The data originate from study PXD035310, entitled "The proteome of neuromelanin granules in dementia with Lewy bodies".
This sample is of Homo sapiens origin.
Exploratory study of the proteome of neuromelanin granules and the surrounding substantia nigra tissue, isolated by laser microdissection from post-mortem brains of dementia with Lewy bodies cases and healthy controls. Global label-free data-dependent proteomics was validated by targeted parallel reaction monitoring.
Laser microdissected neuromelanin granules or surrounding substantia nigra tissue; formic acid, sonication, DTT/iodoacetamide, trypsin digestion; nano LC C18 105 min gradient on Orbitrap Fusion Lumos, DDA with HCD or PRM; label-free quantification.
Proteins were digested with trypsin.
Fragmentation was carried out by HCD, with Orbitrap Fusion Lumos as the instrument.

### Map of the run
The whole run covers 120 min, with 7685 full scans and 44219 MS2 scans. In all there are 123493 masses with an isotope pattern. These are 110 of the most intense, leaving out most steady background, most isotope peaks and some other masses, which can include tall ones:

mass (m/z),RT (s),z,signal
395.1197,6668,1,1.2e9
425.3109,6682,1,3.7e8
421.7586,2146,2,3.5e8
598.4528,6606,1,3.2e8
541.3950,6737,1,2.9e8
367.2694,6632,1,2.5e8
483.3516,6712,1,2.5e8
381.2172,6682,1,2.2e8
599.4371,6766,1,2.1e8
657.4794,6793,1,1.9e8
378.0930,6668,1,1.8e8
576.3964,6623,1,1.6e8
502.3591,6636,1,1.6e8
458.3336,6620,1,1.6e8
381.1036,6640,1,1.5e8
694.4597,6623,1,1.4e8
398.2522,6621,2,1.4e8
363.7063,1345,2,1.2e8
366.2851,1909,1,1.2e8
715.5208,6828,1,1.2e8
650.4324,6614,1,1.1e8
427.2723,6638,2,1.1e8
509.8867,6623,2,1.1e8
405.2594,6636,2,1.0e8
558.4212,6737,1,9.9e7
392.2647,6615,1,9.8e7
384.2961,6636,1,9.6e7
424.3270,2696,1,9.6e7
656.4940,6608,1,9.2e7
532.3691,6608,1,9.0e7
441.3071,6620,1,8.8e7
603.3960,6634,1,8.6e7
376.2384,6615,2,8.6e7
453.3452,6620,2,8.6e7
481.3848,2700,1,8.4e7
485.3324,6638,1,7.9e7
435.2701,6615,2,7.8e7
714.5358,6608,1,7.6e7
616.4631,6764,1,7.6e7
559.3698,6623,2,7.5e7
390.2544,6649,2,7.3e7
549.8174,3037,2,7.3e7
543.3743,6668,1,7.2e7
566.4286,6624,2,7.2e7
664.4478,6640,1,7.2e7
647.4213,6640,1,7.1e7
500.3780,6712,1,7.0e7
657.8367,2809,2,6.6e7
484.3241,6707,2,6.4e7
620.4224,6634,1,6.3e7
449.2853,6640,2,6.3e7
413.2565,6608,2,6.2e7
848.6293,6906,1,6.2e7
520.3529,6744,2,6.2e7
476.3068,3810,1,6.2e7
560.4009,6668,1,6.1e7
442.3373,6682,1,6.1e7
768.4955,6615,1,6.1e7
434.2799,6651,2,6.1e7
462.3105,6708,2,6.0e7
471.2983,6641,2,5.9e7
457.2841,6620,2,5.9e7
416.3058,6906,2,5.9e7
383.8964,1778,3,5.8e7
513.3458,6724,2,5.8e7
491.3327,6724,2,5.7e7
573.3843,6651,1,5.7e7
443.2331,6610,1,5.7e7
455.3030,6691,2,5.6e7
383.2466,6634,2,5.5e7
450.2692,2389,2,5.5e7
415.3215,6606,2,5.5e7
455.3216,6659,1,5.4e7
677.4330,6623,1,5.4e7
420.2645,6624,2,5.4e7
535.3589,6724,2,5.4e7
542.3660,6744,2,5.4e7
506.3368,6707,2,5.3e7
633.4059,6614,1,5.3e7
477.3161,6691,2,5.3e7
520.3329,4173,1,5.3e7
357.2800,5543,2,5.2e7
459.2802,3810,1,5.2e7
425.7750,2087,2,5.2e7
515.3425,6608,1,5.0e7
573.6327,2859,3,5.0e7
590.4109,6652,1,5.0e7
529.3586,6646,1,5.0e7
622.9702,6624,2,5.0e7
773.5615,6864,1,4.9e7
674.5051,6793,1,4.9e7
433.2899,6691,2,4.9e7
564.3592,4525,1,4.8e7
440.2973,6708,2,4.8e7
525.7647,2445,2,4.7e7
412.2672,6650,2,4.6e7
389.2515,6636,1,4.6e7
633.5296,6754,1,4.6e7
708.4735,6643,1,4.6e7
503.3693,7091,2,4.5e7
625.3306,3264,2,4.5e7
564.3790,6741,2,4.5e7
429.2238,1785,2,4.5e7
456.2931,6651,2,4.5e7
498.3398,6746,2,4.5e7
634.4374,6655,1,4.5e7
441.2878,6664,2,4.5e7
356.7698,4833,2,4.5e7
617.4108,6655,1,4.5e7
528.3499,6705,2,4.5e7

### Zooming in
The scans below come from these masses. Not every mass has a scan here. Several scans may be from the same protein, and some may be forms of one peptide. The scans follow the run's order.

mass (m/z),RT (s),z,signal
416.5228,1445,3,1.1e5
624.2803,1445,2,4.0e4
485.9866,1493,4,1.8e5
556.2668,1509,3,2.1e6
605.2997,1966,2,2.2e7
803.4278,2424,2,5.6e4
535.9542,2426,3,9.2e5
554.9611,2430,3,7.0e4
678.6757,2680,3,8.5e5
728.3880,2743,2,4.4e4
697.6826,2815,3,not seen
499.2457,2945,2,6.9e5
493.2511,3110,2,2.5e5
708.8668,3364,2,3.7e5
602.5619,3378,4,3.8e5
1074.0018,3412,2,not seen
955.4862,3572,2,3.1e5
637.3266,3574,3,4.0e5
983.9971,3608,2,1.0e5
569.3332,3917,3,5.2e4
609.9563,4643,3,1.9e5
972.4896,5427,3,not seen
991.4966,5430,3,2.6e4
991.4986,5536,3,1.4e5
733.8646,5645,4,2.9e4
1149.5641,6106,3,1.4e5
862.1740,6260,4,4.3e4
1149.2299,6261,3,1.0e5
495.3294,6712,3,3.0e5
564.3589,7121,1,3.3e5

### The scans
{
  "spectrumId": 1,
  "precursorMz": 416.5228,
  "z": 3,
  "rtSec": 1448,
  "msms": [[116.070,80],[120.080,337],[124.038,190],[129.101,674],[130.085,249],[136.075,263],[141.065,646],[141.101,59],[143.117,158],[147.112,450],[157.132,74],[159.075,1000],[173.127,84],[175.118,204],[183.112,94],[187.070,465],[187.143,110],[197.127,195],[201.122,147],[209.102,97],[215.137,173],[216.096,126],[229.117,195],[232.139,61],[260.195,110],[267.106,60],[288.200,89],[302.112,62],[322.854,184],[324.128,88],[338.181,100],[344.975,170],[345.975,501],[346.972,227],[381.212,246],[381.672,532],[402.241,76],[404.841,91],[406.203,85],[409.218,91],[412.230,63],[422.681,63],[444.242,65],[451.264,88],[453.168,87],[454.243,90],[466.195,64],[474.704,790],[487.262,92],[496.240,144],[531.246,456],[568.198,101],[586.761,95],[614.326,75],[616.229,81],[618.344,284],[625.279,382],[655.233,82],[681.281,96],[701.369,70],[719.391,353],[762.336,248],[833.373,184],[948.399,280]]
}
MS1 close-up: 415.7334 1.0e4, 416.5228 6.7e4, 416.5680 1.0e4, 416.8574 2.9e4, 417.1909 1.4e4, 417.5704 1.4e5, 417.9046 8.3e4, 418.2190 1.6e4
Peptide: GEIDAHEDSFK (confident, 99%)
Protein: Spectrin alpha chain, non-erythrocytic 1 (SPTAN1, Q13813)
Ion assignments:
mz,ion
120.080,Imm-F
129.101,y1-H2O
130.085,y1-NH3
147.112,y1
159.075,a2
187.070,b2
201.122,int(ID-CO)
209.102,int(AH)
229.117,int(ID)
267.106,int(HE)
324.128,int(DAH)
381.212,y3
381.672,y6^2
453.168,int(DAHE)
466.195,y8-NH3^2
474.704,y8^2
496.240,y4
531.246,y9^2
586.761,y10-H2O^2
625.279,y5
762.336,y6
833.373,y7
948.399,y8

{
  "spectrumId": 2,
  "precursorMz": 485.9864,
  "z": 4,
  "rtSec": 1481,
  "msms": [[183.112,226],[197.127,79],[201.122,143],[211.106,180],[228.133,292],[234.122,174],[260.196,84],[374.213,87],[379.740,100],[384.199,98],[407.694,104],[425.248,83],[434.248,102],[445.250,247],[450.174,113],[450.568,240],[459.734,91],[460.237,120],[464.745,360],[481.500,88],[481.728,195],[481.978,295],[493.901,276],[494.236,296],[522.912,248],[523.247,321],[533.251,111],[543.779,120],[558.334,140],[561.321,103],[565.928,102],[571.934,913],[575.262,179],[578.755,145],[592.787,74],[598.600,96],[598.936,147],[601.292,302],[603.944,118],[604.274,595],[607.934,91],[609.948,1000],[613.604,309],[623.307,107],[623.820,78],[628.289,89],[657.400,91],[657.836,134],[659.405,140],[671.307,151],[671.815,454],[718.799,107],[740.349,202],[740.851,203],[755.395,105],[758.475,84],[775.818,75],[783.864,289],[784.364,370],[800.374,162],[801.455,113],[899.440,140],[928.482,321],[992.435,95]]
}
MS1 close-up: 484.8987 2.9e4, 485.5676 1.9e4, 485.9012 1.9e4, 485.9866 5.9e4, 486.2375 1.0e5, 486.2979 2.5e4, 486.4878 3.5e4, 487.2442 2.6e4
Peptide: LNFSHGTHEYH(cam)AETIK (leaning, 70%)
Protein: Pyruvate kinase PKM (PKM, P14618), if the peptide is right
Ion assignments:
mz,ion
211.106,b2-NH3
228.133,b2
260.196,y2
459.734,y7^2
481.728,precursor-NH3^4
481.978,precursor-NH3^4+i
493.901,y12^3
494.236,y12^3+i
522.912,y13^3
523.247,y13^3+i
561.321,y5
571.934,y14^3
592.787,y9^2
598.936,b15^3
609.948,y15^3
671.815,y11^2
740.349,y12^2
740.851,y12^2+i
755.395,y6
783.864,y13^2
784.364,y13^2+i

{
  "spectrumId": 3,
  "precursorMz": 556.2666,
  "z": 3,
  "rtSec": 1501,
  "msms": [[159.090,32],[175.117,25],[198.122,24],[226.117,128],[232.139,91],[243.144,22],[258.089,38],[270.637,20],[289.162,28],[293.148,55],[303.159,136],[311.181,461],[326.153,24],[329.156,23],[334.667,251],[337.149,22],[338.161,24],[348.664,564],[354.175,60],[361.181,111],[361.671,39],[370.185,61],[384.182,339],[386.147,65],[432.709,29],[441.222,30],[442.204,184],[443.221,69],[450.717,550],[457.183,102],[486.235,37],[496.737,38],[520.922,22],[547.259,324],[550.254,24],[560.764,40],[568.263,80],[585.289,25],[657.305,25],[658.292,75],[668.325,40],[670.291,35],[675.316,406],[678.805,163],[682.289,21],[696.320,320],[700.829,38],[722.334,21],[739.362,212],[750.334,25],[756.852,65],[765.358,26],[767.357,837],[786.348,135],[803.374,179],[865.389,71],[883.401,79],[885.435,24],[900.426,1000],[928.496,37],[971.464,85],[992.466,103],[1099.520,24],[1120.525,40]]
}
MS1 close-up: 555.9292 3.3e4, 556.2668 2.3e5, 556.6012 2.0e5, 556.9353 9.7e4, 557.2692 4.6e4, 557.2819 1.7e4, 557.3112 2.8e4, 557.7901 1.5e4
Peptide: no confident match

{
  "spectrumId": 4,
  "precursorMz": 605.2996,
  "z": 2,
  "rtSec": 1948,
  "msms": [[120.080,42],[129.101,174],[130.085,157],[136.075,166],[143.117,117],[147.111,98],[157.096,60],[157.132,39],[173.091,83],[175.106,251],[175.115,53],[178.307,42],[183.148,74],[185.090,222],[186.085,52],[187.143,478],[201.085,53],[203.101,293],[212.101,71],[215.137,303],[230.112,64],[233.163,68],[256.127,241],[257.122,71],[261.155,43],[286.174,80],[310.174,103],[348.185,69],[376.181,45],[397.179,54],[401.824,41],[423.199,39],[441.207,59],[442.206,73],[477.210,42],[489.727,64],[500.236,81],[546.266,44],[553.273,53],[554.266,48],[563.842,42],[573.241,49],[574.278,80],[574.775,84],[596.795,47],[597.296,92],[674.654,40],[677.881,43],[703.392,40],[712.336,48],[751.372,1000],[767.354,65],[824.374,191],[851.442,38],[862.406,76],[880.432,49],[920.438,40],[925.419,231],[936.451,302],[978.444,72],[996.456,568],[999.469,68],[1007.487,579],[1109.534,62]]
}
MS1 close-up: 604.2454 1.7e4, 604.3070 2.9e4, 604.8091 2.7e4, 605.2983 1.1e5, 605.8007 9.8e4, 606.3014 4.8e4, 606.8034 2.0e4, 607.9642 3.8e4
Peptide: TTAGQPTGWYK (confident, 99%)
Protein: N-sulphoglucosamine sulphohydrolase (SGSH, P51688)
Ion assignments:
mz,ion
129.101,y1-H2O
130.085,y1-NH3
136.075,Imm-Y
147.111,y1
173.091,int(TA)
175.106,a2
185.090,b2-H2O
186.085,int(GQ)
203.101,b2
212.101,int(TAG-H2O)
230.112,int(TAG)
256.127,b3-H2O
257.122,int(AGQ)
310.174,y2
441.207,b5-H2O
442.206,int(PTGW)
553.273,y4
751.372,y6
862.406,y7-NH3
936.451,y8
1007.487,y9
Looks chimeric with: TLATGYEVDGGK, 2+, precursor 605.80. Ions: b2 215.137, y3 261.155, b3 286.174, y4 376.181, y7 767.354, y8 824.374, y9 925.419, y10 996.456, y11 1109.534

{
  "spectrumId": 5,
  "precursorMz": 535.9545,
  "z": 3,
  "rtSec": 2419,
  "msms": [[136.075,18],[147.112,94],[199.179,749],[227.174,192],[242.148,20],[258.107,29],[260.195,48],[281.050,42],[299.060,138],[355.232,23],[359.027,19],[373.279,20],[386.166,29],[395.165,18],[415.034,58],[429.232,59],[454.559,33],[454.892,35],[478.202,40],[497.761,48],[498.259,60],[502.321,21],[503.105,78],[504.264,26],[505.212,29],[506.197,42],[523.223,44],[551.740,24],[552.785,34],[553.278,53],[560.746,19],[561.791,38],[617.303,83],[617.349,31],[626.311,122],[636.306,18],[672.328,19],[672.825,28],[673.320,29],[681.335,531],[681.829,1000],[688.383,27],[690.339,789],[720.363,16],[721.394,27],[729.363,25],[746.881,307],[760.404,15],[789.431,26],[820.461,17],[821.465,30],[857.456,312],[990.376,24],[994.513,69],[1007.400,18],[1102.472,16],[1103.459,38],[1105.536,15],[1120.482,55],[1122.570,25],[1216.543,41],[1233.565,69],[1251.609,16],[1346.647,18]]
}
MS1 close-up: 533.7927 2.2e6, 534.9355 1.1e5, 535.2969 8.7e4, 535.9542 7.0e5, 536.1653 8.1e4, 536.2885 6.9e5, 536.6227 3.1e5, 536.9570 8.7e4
Peptide: LIQEQHPEEELIK (confident, 99%)
Protein: Spectrin alpha chain, non-erythrocytic 1 (SPTAN1, Q13813)
Ion assignments:
mz,ion
147.112,y1
199.179,a2
227.174,b2
242.148,int(IQ)
258.107,int(QE)
260.195,y2
355.232,b3
373.279,y3
386.166,int(QEQ)
395.165,int(EQH)
429.232,y7^2
497.761,y8^2
498.259,y12^3
502.321,y4
523.223,int(QEQH)
552.785,y9-H2O^2
553.278,y9-NH3^2
561.791,y9^2
617.303,y10-H2O^2
626.311,y10^2
681.335,y11-H2O^2
681.829,y11-NH3^2
690.339,y11^2
746.881,y12^2
760.404,y6
857.456,y7
994.513,y8
1105.536,y9-NH3
1122.570,y9
1216.543,b10-NH3
1233.565,b10
1251.609,y10
1346.647,b11

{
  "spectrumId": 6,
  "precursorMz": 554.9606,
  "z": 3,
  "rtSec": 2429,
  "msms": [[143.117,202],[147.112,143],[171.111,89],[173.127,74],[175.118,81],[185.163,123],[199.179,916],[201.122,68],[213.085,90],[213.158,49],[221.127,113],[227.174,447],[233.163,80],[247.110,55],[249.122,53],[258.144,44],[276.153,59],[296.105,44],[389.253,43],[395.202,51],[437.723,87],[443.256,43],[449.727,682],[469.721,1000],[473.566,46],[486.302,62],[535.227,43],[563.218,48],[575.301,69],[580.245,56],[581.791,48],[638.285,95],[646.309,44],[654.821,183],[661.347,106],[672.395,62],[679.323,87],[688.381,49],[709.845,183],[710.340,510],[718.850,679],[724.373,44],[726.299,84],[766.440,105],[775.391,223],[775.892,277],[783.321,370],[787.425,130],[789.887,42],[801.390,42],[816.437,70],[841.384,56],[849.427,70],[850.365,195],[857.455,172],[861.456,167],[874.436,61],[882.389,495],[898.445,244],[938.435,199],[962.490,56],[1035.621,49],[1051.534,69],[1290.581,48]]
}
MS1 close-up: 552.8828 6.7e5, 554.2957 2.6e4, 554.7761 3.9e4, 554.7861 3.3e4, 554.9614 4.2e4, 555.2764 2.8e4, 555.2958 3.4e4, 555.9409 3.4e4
Against scan 5, the neutral mass is about 57.02 Da heavier. The peaks in common include scan 5's b2, y1 and y7. Moved by the same mass, divided by the ion's charge: scan 5's b10 to 1290.581, y8 to 1051.534, y10^2 to 654.821, y11^2 to 718.850, y12^2 to 775.391.
Peptide: LIQEQH(cam)PEEELIK (leaning, 70%)
Protein: Spectrin alpha chain, non-erythrocytic 1 (SPTAN1, Q13813), if the peptide is right
Ion assignments:
mz,ion
147.112,y1
199.179,a2
227.174,b2
580.245,int(QEQH(cam))
581.791,y9-NH3^2
646.309,y10-NH3^2
654.821,y10^2
709.845,y11-H2O^2
710.340,y11-NH3^2
718.850,y11^2
775.391,y12^2
775.892,y12^2+i
857.455,y7
1051.534,y8
1290.581,b10

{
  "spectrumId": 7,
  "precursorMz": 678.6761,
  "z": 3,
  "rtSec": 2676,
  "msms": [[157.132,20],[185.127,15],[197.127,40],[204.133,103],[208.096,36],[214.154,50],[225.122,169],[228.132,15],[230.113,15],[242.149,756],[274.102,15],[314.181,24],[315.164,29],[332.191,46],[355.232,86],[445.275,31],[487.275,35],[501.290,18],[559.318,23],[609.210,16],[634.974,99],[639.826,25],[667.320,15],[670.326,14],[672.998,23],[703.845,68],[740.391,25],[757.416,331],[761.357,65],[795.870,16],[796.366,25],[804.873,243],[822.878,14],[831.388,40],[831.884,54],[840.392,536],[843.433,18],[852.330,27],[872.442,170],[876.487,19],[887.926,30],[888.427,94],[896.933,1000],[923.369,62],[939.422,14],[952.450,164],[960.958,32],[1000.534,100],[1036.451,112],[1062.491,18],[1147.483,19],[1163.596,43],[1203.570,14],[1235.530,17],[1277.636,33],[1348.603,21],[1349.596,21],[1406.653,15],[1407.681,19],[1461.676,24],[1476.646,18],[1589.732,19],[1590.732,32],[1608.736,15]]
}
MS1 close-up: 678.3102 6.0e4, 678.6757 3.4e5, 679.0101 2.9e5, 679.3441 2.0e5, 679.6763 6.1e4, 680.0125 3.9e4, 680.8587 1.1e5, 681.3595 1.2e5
Peptide: LQIASDENYKDPTNLQGK (confident, 99%)
Protein: Spectrin alpha chain, non-erythrocytic 1 (SPTAN1, Q13813)
Ion assignments:
mz,ion
157.132,int(IA-CO)
185.127,int(IA)
204.133,y2
214.154,a2
225.122,b2-NH3
228.132,int(NL)
242.149,b2
274.102,int(ASD)
314.181,y3-H2O
315.164,y3-NH3
332.191,y3
355.232,b3
445.275,y4
559.318,y5
672.998,precursor-NH3^3
703.845,y12^2
740.391,y7-NH3
757.416,y7
761.357,y13^2
795.870,y14-H2O^2
796.366,y14-NH3^2
804.873,y14^2
831.388,y15-H2O^2
831.884,y15-NH3^2
840.392,y15^2
872.442,y8
887.926,y16-H2O^2
888.427,y16-NH3^2
896.933,y16^2
952.450,y17-NH3^2
960.958,y17^2
1000.534,y9
1163.596,y10
1277.636,y11
1589.732,b14
1590.732,y14-H2O
1608.736,y14

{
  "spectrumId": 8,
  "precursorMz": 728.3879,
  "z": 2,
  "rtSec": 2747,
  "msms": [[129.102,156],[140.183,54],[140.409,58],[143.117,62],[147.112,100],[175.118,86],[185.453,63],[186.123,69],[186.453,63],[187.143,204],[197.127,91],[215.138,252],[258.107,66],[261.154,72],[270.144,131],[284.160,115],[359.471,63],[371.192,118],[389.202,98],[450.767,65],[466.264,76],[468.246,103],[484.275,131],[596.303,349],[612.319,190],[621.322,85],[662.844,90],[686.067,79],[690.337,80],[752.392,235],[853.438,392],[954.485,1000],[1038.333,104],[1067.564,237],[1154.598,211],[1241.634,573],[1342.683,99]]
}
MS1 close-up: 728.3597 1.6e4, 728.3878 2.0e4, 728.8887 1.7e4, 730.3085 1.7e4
Peptide: LTSSLTTK(fo)GASSFK (fairly confident, 90%)
Protein: Cytochrome b-c1 complex subunit 2, mitochondrial (UQCRC2, P22695)
Ion assignments:
mz,ion
129.102,y1-H2O
147.112,y1
187.143,a2
197.127,b2-H2O
215.138,b2
284.160,b3-H2O
371.192,b4-H2O
389.202,b4
468.246,y4
484.275,b5-H2O
596.303,y6
612.319,y12-H2O^2
621.322,y12^2
662.844,y13-H2O^2
752.392,y7
853.438,y8
954.485,y9
1067.564,y10
1154.598,y11
1241.634,y12
1342.683,y13

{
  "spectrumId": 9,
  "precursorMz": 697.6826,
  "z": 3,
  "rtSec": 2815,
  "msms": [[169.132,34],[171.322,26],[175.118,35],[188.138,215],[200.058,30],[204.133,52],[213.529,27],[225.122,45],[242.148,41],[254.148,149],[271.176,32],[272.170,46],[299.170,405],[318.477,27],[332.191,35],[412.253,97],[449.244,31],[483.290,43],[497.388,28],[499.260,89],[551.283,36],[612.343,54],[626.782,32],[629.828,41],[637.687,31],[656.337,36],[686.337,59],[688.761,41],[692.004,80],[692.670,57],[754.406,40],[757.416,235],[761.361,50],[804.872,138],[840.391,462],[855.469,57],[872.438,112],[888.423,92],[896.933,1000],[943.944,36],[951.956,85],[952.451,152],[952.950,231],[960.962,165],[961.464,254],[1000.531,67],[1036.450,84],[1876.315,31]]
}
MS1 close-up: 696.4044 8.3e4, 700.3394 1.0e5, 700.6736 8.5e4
Compared with scan 7, this peptide measures about 57.02 Da heavier. Shared peaks include scan 7's y7, y8, y9, y13^2, y14^2, y15^2, y16^2 and y17^2. Moved by the same mass: scan 7's b2 to 299.170, b3 to 412.253.
Peptide: (cam)-LQIASDENYKDPTNLQGK (fairly confident, 85%)
Protein: Spectrin alpha chain, non-erythrocytic 1 (SPTAN1, Q13813)
Ion assignments:
mz,ion
204.133,y2
242.148,int(QI)
271.176,a2
299.170,b2
332.191,y3
412.253,b3
483.290,b4
692.004,precursor-NH3^3
757.416,y7
761.361,y13^2
804.872,y14^2
840.391,y15^2
872.438,y8
888.423,y16-NH3^2
896.933,y16^2
951.956,y17-H2O^2
952.451,y17-NH3^2
952.950,y17-NH3^2+i
960.962,y17^2
961.464,y17^2+i
1000.531,y9

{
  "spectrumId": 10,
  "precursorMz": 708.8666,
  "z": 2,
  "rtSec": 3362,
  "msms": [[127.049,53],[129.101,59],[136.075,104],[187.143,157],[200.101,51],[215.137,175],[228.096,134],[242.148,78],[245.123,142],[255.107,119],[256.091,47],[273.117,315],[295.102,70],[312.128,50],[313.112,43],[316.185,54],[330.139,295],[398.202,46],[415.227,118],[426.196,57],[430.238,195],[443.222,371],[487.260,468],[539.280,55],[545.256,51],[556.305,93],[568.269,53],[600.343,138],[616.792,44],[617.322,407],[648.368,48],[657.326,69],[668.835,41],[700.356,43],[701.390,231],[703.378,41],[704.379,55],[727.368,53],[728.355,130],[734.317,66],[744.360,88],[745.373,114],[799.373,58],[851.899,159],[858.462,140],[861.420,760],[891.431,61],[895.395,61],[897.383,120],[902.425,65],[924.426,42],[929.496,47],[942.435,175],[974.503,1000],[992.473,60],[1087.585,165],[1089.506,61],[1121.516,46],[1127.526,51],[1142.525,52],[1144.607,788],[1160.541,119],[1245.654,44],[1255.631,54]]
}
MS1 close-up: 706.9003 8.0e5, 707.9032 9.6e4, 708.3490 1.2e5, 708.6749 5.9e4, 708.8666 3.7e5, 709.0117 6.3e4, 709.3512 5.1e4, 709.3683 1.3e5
Peptide: (cam)-NTGIIC(cam)TIGPASR (leaning, 70%)
Protein: Pyruvate kinase PKM (PKM, P14618), if the peptide is right
Ion assignments:
mz,ion
187.143,int(TI-CO)
215.137,int(TI)
245.123,a2
255.107,b2-H2O
256.091,b2-NH3
273.117,b2
312.128,b3-H2O
313.112,b3-NH3
330.139,b3
415.227,a4
426.196,b4-NH3
430.238,y4
443.222,b4
487.260,y5
539.280,b5-NH3
556.305,b5
600.343,y6
700.356,precursor-NH3^2
701.390,y7
799.373,b7-H2O
861.420,y8
974.503,y9
1087.585,y10
1144.607,y11
1245.654,y12

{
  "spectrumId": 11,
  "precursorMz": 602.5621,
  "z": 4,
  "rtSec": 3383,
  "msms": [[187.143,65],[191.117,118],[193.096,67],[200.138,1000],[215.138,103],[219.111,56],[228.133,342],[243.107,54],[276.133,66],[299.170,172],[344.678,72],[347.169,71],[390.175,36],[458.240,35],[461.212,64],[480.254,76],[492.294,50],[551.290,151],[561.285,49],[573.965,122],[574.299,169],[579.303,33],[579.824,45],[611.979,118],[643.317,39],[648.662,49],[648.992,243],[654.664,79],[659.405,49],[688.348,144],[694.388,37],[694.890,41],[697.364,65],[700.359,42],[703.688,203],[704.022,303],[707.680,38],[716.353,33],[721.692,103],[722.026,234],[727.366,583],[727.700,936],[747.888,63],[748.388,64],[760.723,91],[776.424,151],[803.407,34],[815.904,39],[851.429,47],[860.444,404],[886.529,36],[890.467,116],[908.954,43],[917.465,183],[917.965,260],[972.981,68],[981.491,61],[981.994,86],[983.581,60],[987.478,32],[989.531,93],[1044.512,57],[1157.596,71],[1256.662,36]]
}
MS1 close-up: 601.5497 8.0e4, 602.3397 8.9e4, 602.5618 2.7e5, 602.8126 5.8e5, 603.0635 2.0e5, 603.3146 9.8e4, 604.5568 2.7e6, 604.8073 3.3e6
Peptide: (cam)-AVAFQNPQTHVIENLHAAAYR (leaning, 65%)
Protein: Cytochrome b-c1 complex subunit 2, mitochondrial (UQCRC2, P22695), if the peptide is right
Ion assignments:
mz,ion
191.117,int(AF-CO)
200.138,a2
219.111,int(AF)
228.133,b2
243.107,int(QN)
276.133,int(FQ)
299.170,b3
344.678,y6^2
347.169,int(AFQ)
390.175,int(FQN)
458.240,y8^2
461.212,int(AFQN)
480.254,y4
551.290,y5
573.965,y15^3
574.299,b5
579.303,y10^2
611.979,y16^3
654.664,y17^3
697.364,y12^2
703.688,y18^3
704.022,y18^3+i
727.366,y19^3
727.700,y19^3+i
747.888,y13^2
748.388,y13^2+i
803.407,y14-NH3^2
851.429,b15-H2O^2
860.444,b15^2
908.954,y16-NH3^2
917.465,y16^2
917.965,y16^2+i
972.981,y17-NH3^2
981.491,y17^2
981.994,y17^2+i
1044.512,y9
1157.596,y10
1256.662,y11

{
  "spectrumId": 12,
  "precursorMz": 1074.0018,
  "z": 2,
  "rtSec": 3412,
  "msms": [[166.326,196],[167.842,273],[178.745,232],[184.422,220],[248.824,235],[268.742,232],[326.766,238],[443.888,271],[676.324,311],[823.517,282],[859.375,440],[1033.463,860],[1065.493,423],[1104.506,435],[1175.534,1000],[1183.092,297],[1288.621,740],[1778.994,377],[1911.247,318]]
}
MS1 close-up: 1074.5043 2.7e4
Peptide: SADESGQALLAAGHYASDEVR (fairly confident, 90%)
Protein: Spectrin alpha chain, non-erythrocytic 1 (SPTAN1, Q13813)
Ion assignments:
mz,ion
676.324,y6
859.375,b9
1033.463,y9
1065.493,precursor-NH3^2
1104.506,y10
1175.534,y11
1288.621,y12

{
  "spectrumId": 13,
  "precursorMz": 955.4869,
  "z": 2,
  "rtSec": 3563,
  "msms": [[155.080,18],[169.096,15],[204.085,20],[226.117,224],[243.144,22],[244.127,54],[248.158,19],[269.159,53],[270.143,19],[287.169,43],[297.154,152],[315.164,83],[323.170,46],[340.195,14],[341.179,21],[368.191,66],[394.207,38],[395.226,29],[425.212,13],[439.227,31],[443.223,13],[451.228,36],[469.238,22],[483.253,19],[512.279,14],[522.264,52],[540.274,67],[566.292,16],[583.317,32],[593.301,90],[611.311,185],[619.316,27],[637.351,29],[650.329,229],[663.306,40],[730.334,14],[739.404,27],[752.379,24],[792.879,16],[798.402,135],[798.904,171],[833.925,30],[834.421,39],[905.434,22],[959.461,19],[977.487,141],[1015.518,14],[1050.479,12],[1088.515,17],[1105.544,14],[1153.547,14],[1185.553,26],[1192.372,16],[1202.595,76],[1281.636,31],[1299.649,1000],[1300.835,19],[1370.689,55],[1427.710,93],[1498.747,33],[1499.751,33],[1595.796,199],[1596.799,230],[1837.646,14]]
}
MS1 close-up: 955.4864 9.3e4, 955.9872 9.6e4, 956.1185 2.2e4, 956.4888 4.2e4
Peptide: ATAAPAGAPPQPQDLEFTK (confident, 99%)
Protein: Cytochrome b-c1 complex subunit 2, mitochondrial (UQCRC2, P22695)
Ion assignments:
mz,ion
155.080,b2-H2O
169.096,int(AP)
226.117,b3-H2O
244.127,b3
248.158,y2
287.169,a4
297.154,b4-H2O
315.164,b4
323.170,int(PPQ)
341.179,int(TAAP)
394.207,b5-H2O
395.226,y3
451.228,int(PQPQ)
483.253,b6
512.279,a7
522.264,b7-H2O
540.274,b7
583.317,a8
593.301,b8-H2O
611.311,b8
637.351,y5
650.329,y11^2
663.306,int(PPQPQD)
730.334,int(PQDLEF)
752.379,y6
798.402,y15^2
798.904,y15^2+i
833.925,y16^2
834.421,y16^2+i
977.487,y8
1088.515,y9-NH3
1105.544,y9
1202.595,y10
1281.636,y11-H2O
1299.649,y11
1370.689,y12
1427.710,y13
1498.747,y14
1499.751,y14+i
1595.796,y15
1596.799,y15+i

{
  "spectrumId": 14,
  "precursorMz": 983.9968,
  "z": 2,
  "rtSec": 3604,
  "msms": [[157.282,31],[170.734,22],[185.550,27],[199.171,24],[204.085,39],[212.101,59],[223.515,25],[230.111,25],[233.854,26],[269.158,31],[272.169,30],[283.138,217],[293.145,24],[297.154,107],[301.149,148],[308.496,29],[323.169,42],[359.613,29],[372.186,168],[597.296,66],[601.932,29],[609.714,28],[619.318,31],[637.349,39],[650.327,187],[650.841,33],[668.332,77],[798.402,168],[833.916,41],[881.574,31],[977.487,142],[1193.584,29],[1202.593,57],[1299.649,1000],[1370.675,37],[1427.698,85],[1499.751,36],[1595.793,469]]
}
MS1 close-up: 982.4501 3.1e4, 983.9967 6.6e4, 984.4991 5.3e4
Compared with scan 13, the neutral mass is about 57.02 Da heavier. Recurring here: that scan's y10, y11, y11^2, y12, y13, y15, y15^2 and y16^2. Shifted by that mass: that scan's b3 to 301.149, b4 to 372.186, b7 to 597.296, b8 to 668.332.
Peptide: (cam)-ATAAPAGAPPQPQDLEFTK (leaning, 70%)
Protein: Cytochrome b-c1 complex subunit 2, mitochondrial (UQCRC2, P22695), if the peptide is right
Ion assignments:
mz,ion
212.101,b2-H2O
230.111,b2
283.138,b3-H2O
297.154,int(APAG)
301.149,b3
323.169,int(PPQ)
372.186,b4
597.296,b7
637.349,y5
650.327,y11^2
668.332,b8
798.402,y15^2
833.916,y16^2
977.487,y8
1202.593,y10
1299.649,y11
1370.675,y12
1427.698,y13
1595.793,y15

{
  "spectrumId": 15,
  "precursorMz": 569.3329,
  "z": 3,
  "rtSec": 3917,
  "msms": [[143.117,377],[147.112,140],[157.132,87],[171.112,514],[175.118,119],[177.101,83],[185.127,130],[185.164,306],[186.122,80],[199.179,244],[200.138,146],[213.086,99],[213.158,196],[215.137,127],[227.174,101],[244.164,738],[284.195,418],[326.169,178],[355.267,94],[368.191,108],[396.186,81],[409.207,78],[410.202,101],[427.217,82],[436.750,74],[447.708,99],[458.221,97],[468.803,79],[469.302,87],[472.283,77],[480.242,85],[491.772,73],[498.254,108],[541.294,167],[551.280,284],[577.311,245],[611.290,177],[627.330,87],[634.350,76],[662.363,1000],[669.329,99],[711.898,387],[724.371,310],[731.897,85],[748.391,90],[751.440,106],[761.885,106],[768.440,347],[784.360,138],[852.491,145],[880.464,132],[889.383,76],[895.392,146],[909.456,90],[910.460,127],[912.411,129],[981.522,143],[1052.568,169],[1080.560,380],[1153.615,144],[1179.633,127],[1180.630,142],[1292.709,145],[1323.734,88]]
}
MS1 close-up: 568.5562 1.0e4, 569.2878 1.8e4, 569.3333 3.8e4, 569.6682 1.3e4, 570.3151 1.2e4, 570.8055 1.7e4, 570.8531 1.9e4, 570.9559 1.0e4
Peptide: VALVGLTAETSHALVPK (confident, 99%)
Protein: Modulator of apoptosis 1 (MOAP1, Q96BY2)
Ion assignments:
mz,ion
143.117,a2
147.112,y1
157.132,int(AL-CO)
171.112,b2
185.127,int(AL)
185.164,int(LV-CO)
213.158,int(LV)
215.137,int(LT)
244.164,y2
284.195,b3
577.311,y11^2
662.363,y13^2
711.898,y14^2
751.440,y7
768.440,y15^2
852.491,y8
981.522,y9
1052.568,y10
1153.615,y11
1179.633,b12
1180.630,b12+i

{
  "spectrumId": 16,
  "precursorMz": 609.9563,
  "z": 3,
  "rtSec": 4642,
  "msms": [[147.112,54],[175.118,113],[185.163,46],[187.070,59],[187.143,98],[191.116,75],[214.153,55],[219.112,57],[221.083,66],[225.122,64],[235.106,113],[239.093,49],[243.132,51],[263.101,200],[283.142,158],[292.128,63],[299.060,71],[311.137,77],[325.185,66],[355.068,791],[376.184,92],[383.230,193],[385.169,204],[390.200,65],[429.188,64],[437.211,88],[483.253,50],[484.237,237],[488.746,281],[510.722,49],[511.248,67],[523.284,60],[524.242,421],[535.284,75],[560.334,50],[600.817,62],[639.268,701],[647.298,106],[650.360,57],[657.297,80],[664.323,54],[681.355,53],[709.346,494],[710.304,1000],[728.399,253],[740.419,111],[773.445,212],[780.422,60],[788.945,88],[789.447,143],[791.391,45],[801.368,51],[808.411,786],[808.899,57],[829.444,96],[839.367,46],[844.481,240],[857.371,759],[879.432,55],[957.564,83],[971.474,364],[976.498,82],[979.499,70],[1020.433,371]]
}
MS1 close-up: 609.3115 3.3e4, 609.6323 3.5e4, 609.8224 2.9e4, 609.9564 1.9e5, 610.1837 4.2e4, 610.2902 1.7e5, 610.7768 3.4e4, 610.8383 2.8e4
Peptide: (cam)-APVPTGEVYFADSFDR (leaning, 70%)
Protein: Calnexin (CANX, P27824), if the peptide is right
Ion assignments:
mz,ion
175.118,y1
187.070,int(GE)
219.112,y3^2
235.106,int(SF)
263.101,int(FD)
283.142,int(YF-CO)
311.137,int(YF)
325.185,b3
385.169,int(PTGE)
429.188,y7^2
437.211,y3
484.237,int(PTGEV)
510.722,y8^2
523.284,b5
524.242,y4
639.268,y5
647.298,int(PTGEVY)
681.355,a7
709.346,b7
710.304,y6
780.422,a8
808.411,b8
839.367,y7-H2O
857.371,y7
971.474,b9
1020.433,y8

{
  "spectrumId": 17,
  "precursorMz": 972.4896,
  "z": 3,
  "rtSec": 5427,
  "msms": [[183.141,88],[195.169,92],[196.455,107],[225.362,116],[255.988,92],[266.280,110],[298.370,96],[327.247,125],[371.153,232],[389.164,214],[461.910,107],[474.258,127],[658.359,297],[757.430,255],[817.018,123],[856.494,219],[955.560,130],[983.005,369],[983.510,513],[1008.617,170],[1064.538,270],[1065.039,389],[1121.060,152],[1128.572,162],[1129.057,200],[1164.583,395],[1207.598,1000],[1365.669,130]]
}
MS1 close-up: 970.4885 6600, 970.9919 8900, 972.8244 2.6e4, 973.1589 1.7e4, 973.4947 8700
Peptide: VSDSISAQYPVVDHEFDAVVVGAGGAGLR (fairly confident, 90%)
Protein: Succinate dehydrogenase [ubiquinone] flavoprotein subunit, mitochondrial (SDHA, P31040)
Ion assignments:
mz,ion
371.153,b4-H2O
389.164,b4
658.359,y8
757.430,y9
856.494,y10
955.560,y11
983.005,y20^2
983.510,y20^2+i
1064.538,y21^2
1065.039,y21^2+i
1128.572,y22^2
1207.598,y24^2

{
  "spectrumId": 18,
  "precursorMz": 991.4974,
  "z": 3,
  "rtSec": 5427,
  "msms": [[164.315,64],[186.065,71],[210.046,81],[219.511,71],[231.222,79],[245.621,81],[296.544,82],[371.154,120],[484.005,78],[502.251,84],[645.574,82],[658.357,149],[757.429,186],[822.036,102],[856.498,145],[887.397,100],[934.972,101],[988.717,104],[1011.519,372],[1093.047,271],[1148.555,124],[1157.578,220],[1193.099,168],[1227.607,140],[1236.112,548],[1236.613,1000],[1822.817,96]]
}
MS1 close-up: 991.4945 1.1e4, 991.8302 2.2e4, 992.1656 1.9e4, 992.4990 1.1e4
Peptide: VSDSISAQYPVVDH(cam)EFDAVVVGAGGAGLR (doubtful, 20%); or VSDSISAQYPVVDHEFD(cam)AVVVGAGGAGLR (doubtful, 5%); or VSDSISAQYPVVDHE(cam)FDAVVVGAGGAGLR (doubtful, 5%); or VSDSISAQYPVVD(cam)HEFDAVVVGAGGAGLR (doubtful, 5%)
Positional isomers that this scan does not fully resolve.
Protein: Succinate dehydrogenase [ubiquinone] flavoprotein subunit, mitochondrial (SDHA, P31040), if the peptide is right
Ion assignments for the leading candidate:
mz,ion
371.154,b4-H2O
502.251,b5
658.357,y8
757.429,y9
856.498,y10
1011.519,y20^2
1093.047,y21^2
1148.555,y22-NH3^2
1227.607,y24-NH3^2
1236.112,y24^2
1236.613,y24^2+i

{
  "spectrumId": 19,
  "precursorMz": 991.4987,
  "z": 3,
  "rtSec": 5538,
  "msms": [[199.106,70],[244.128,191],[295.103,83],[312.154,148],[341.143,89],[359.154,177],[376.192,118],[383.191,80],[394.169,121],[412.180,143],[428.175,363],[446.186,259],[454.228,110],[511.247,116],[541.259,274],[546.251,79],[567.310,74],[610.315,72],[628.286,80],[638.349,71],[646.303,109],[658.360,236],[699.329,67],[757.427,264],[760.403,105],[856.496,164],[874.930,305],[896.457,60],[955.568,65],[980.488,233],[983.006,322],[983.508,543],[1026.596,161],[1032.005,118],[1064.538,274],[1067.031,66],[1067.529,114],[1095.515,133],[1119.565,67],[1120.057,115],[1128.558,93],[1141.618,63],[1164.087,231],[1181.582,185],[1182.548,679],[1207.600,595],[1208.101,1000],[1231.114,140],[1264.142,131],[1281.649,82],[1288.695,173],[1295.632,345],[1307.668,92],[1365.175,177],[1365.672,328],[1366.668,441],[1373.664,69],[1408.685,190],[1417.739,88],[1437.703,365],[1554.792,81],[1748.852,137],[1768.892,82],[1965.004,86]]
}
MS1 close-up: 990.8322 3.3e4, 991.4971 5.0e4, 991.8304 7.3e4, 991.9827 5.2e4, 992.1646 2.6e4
Compared with scan 17, the neutral mass is about 57.03 Da heavier. Recurring here: scan 17's y8, y9, y10, y11, y20^2, y21^2, y22^2 and y24^2. Shifted by that mass: that scan's b4 to 446.186.
Peptide: (cam)-VSDSISAQYPVVDHEFDAVVVGAGGAGLR (fairly confident, 90%)
Protein: Succinate dehydrogenase [ubiquinone] flavoprotein subunit, mitochondrial (SDHA, P31040)
Ion assignments:
mz,ion
244.128,b2
341.143,b3-H2O
359.154,b3
428.175,b4-H2O
446.186,b4
541.259,b5-H2O
628.286,b6-H2O
646.303,b6
658.360,y8
699.329,b7-H2O
757.427,y9
856.496,y10
955.568,y11
983.006,y20^2
983.508,y20^2+i
1026.596,y12
1064.538,y21^2
1119.565,y22-H2O^2
1120.057,y22-NH3^2
1128.558,y22^2
1141.618,y13
1164.087,y23^2
1207.600,y24^2
1208.101,y24^2+i
1264.142,y25^2
1288.695,y14
1307.668,y26^2
1365.175,y27^2
1365.672,y27^2+i
1408.685,y28^2
1417.739,y15
1554.792,y16
1768.892,y18
1965.004,y20

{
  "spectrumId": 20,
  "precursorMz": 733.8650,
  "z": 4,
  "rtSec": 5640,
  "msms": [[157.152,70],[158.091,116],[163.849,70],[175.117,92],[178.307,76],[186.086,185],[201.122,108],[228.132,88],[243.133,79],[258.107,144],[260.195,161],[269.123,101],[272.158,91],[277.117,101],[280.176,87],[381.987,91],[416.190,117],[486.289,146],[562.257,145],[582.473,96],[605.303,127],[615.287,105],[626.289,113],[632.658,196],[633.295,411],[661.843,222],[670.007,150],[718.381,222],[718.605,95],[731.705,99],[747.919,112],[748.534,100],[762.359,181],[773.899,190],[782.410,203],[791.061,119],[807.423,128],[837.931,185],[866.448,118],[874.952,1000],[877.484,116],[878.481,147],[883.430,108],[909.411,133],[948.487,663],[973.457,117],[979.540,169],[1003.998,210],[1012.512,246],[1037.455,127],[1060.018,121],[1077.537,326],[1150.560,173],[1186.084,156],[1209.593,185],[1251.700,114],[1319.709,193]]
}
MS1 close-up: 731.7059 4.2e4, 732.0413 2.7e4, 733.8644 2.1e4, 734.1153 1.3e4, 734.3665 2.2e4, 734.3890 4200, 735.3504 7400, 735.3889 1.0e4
Peptide: (cam)-AGTFQAFEQFGQQLLAHGHYASPEIK (leaning, 75%)
Protein: Spectrin alpha chain, non-erythrocytic 1 (SPTAN1, Q13813), if the peptide is right
Ion assignments:
mz,ion
158.091,a2
186.086,b2
243.133,int(EI)
258.107,int(EQ)
260.195,y2
269.123,b3-H2O
277.117,int(FE)
416.190,b4-H2O
486.289,y4
562.257,b5
605.303,y11^2
615.287,b6-H2O
632.658,y17^3
633.295,b6
661.843,y12^2
718.381,y13^2
762.359,b7-H2O
773.899,y14-NH3^2
782.410,y14^2
791.061,y21^3
807.423,y7
837.931,y15-NH3^2
874.952,y16^2
909.411,b8
948.487,y17^2
1003.998,y18-NH3^2
1012.512,y18^2
1037.455,b9
1150.560,y20^2
1186.084,y21^2
1209.593,y11

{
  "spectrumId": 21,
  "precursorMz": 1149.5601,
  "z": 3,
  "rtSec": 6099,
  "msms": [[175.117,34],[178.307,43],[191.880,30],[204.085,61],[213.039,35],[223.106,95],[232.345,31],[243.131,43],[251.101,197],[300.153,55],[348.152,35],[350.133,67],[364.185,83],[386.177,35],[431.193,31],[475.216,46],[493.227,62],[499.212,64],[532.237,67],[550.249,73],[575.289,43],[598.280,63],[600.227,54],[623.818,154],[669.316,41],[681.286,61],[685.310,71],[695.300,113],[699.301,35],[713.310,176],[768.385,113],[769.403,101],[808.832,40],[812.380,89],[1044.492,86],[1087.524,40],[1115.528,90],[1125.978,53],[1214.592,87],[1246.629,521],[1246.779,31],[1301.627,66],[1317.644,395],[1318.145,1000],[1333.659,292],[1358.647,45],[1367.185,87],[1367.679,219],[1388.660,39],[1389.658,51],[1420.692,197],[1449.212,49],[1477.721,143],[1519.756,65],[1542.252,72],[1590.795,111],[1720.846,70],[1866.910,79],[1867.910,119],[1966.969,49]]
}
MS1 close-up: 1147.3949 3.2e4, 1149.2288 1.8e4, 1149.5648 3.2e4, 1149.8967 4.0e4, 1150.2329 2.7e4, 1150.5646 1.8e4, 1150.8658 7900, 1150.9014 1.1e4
Peptide: SYIEGYVPSQ(deam)ADVAVFEAVSSPPPADLC(cam)HALR (tentative, 50%); or SYIEGYVPSQADVAVFEAVSSPPPADLC(cam)HALR picked at isotope +1 (doubtful, 10%)
The 1 Da shift has two readings: isotope or deamidation.
Protein: Elongation factor 1-beta (EEF1B2, P24534), if the peptide is right
Ion assignments for the leading candidate:
mz,ion
175.117,y1
223.106,a2
243.131,int(IE)
251.101,b2
300.153,int(IEG)
348.152,int(FEA)
350.133,int(EGY)
364.185,b3
475.216,b4-H2O
493.227,b4
532.237,b5-H2O
550.249,b5
575.289,y10^2
623.818,y11^2
695.300,b6-H2O
713.310,b6
769.403,y6
812.380,b7
1246.629,y11
1318.145,y25^2
1333.659,y12
1358.647,y26-H2O^2
1367.679,y26^2
1420.692,y13
1449.212,y27^2
1477.721,y28^2
1519.756,y14
1542.252,y29^2
1590.795,y15
1866.910,y17
1867.910,y17+i

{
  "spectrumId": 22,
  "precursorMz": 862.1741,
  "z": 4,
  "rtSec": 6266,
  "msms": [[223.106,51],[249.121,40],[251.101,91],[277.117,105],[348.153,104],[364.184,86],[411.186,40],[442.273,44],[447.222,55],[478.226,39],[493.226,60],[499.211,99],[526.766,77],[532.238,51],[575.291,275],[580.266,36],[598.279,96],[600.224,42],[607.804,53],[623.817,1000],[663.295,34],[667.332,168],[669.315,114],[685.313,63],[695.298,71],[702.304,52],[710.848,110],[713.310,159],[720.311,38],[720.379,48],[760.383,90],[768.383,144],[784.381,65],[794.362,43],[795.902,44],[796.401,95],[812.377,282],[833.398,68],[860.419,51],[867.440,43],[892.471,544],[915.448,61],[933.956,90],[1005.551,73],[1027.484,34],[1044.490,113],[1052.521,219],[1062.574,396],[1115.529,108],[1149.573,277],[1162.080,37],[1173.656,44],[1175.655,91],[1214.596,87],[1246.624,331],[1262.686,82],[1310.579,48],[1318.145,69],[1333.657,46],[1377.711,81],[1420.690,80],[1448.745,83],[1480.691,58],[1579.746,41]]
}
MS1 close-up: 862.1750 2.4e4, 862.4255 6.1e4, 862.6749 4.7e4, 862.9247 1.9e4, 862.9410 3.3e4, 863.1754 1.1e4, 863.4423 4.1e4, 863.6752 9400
Peptide: SYIEGYVPSQADVAVFEAVSSPPPADLC(cam)HALR (confident, 99%)
Protein: Elongation factor 1-beta (EEF1B2, P24534)
Ion assignments:
mz,ion
223.106,a2
251.101,b2
364.184,b3
447.222,int(YVPS)
478.226,int(PPPAD)
493.226,b4
499.211,int(PSQAD)
526.766,y9^2
532.238,b5-H2O
575.291,y10^2
598.279,int(PSQADV)
623.817,y11^2
667.332,y12^2
685.313,a6
695.298,b6-H2O
710.848,y13^2
713.310,b6
760.383,y14^2
784.381,a7
794.362,b7-H2O
795.902,y15^2
812.377,b7
860.419,y16^2
933.956,y17^2
1052.521,y9
1149.573,y10
1246.624,y11
1310.579,b12
1333.657,y12
1420.690,y13
1480.691,b14
1579.746,b15
Looks chimeric with: EFADSLGIPFLETSAK, 2+, precursor 862.94. Ions: b2 277.117, b3 348.153, b6 663.295, b7 720.311, b8 833.398, y8 892.471, y9 1005.551, y10 1062.574, y11 1175.655, y12 1262.686, y13 1377.711, y14 1448.745

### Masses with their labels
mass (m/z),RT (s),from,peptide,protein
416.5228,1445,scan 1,GEIDAHEDSFK,SPTAN1
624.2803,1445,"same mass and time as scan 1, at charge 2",GEIDAHEDSFK,SPTAN1
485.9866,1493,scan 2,LNFSHGTHEYH(cam)AETIK (uncertain),"PKM, if the peptide is right"
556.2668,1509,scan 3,not assigned,-
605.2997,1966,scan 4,TTAGQPTGWYK,SGSH
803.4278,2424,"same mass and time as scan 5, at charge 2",LIQEQHPEEELIK,SPTAN1
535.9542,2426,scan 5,LIQEQHPEEELIK,SPTAN1
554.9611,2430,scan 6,LIQEQH(cam)PEEELIK (uncertain),"SPTAN1, if the peptide is right"
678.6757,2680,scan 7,LQIASDENYKDPTNLQGK,SPTAN1
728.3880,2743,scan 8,LTSSLTTK(fo)GASSFK,UQCRC2
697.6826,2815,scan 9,(cam)-LQIASDENYKDPTNLQGK,SPTAN1
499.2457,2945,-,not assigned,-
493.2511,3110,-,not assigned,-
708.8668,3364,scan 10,(cam)-NTGIIC(cam)TIGPASR (uncertain),"PKM, if the peptide is right"
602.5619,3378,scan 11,(cam)-AVAFQNPQTHVIENLHAAAYR (uncertain),"UQCRC2, if the peptide is right"
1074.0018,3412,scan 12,SADESGQALLAAGHYASDEVR,SPTAN1
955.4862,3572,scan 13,ATAAPAGAPPQPQDLEFTK,UQCRC2
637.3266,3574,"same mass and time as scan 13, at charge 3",ATAAPAGAPPQPQDLEFTK,UQCRC2
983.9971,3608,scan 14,(cam)-ATAAPAGAPPQPQDLEFTK (uncertain),"UQCRC2, if the peptide is right"
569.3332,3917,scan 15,VALVGLTAETSHALVPK,MOAP1
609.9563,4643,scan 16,(cam)-APVPTGEVYFADSFDR (uncertain),"CANX, if the peptide is right"
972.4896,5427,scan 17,VSDSISAQYPVVDHEFDAVVVGAGGAGLR,SDHA
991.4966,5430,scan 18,VSDSISAQYPVVDH(cam)EFDAVVVGAGGAGLR (only a guess),"SDHA, if the peptide is right"
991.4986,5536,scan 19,(cam)-VSDSISAQYPVVDHEFDAVVVGAGGAGLR,SDHA
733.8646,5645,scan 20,(cam)-AGTFQAFEQFGQQLLAHGHYASPEIK (uncertain),"SPTAN1, if the peptide is right"
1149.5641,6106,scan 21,SYIEGYVPSQ(deam)ADVAVFEAVSSPPPADLC(cam)HALR (uncertain),"EEF1B2, if the peptide is right"
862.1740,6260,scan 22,SYIEGYVPSQADVAVFEAVSSPPPADLC(cam)HALR,EEF1B2
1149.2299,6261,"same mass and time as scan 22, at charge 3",SYIEGYVPSQADVAVFEAVSSPPPADLC(cam)HALR,EEF1B2
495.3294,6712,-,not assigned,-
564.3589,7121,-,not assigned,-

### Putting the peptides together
- Scans 1, 5, 7, 9 and 12: 4 peptides of Spectrin alpha chain, non-erythrocytic 1 (SPTAN1, Q13813). These scans cover residues 64-81, 215-227 and 408-439 of its 2472 residues. Scans 6 and 20 may belong here too.
- Scans 8 and 13: 2 peptides of Cytochrome b-c1 complex subunit 2, mitochondrial (UQCRC2, P22695). These scans cover residues 24-42 and 85-98 of its 453 residues. Scans 11 and 14 may belong here too.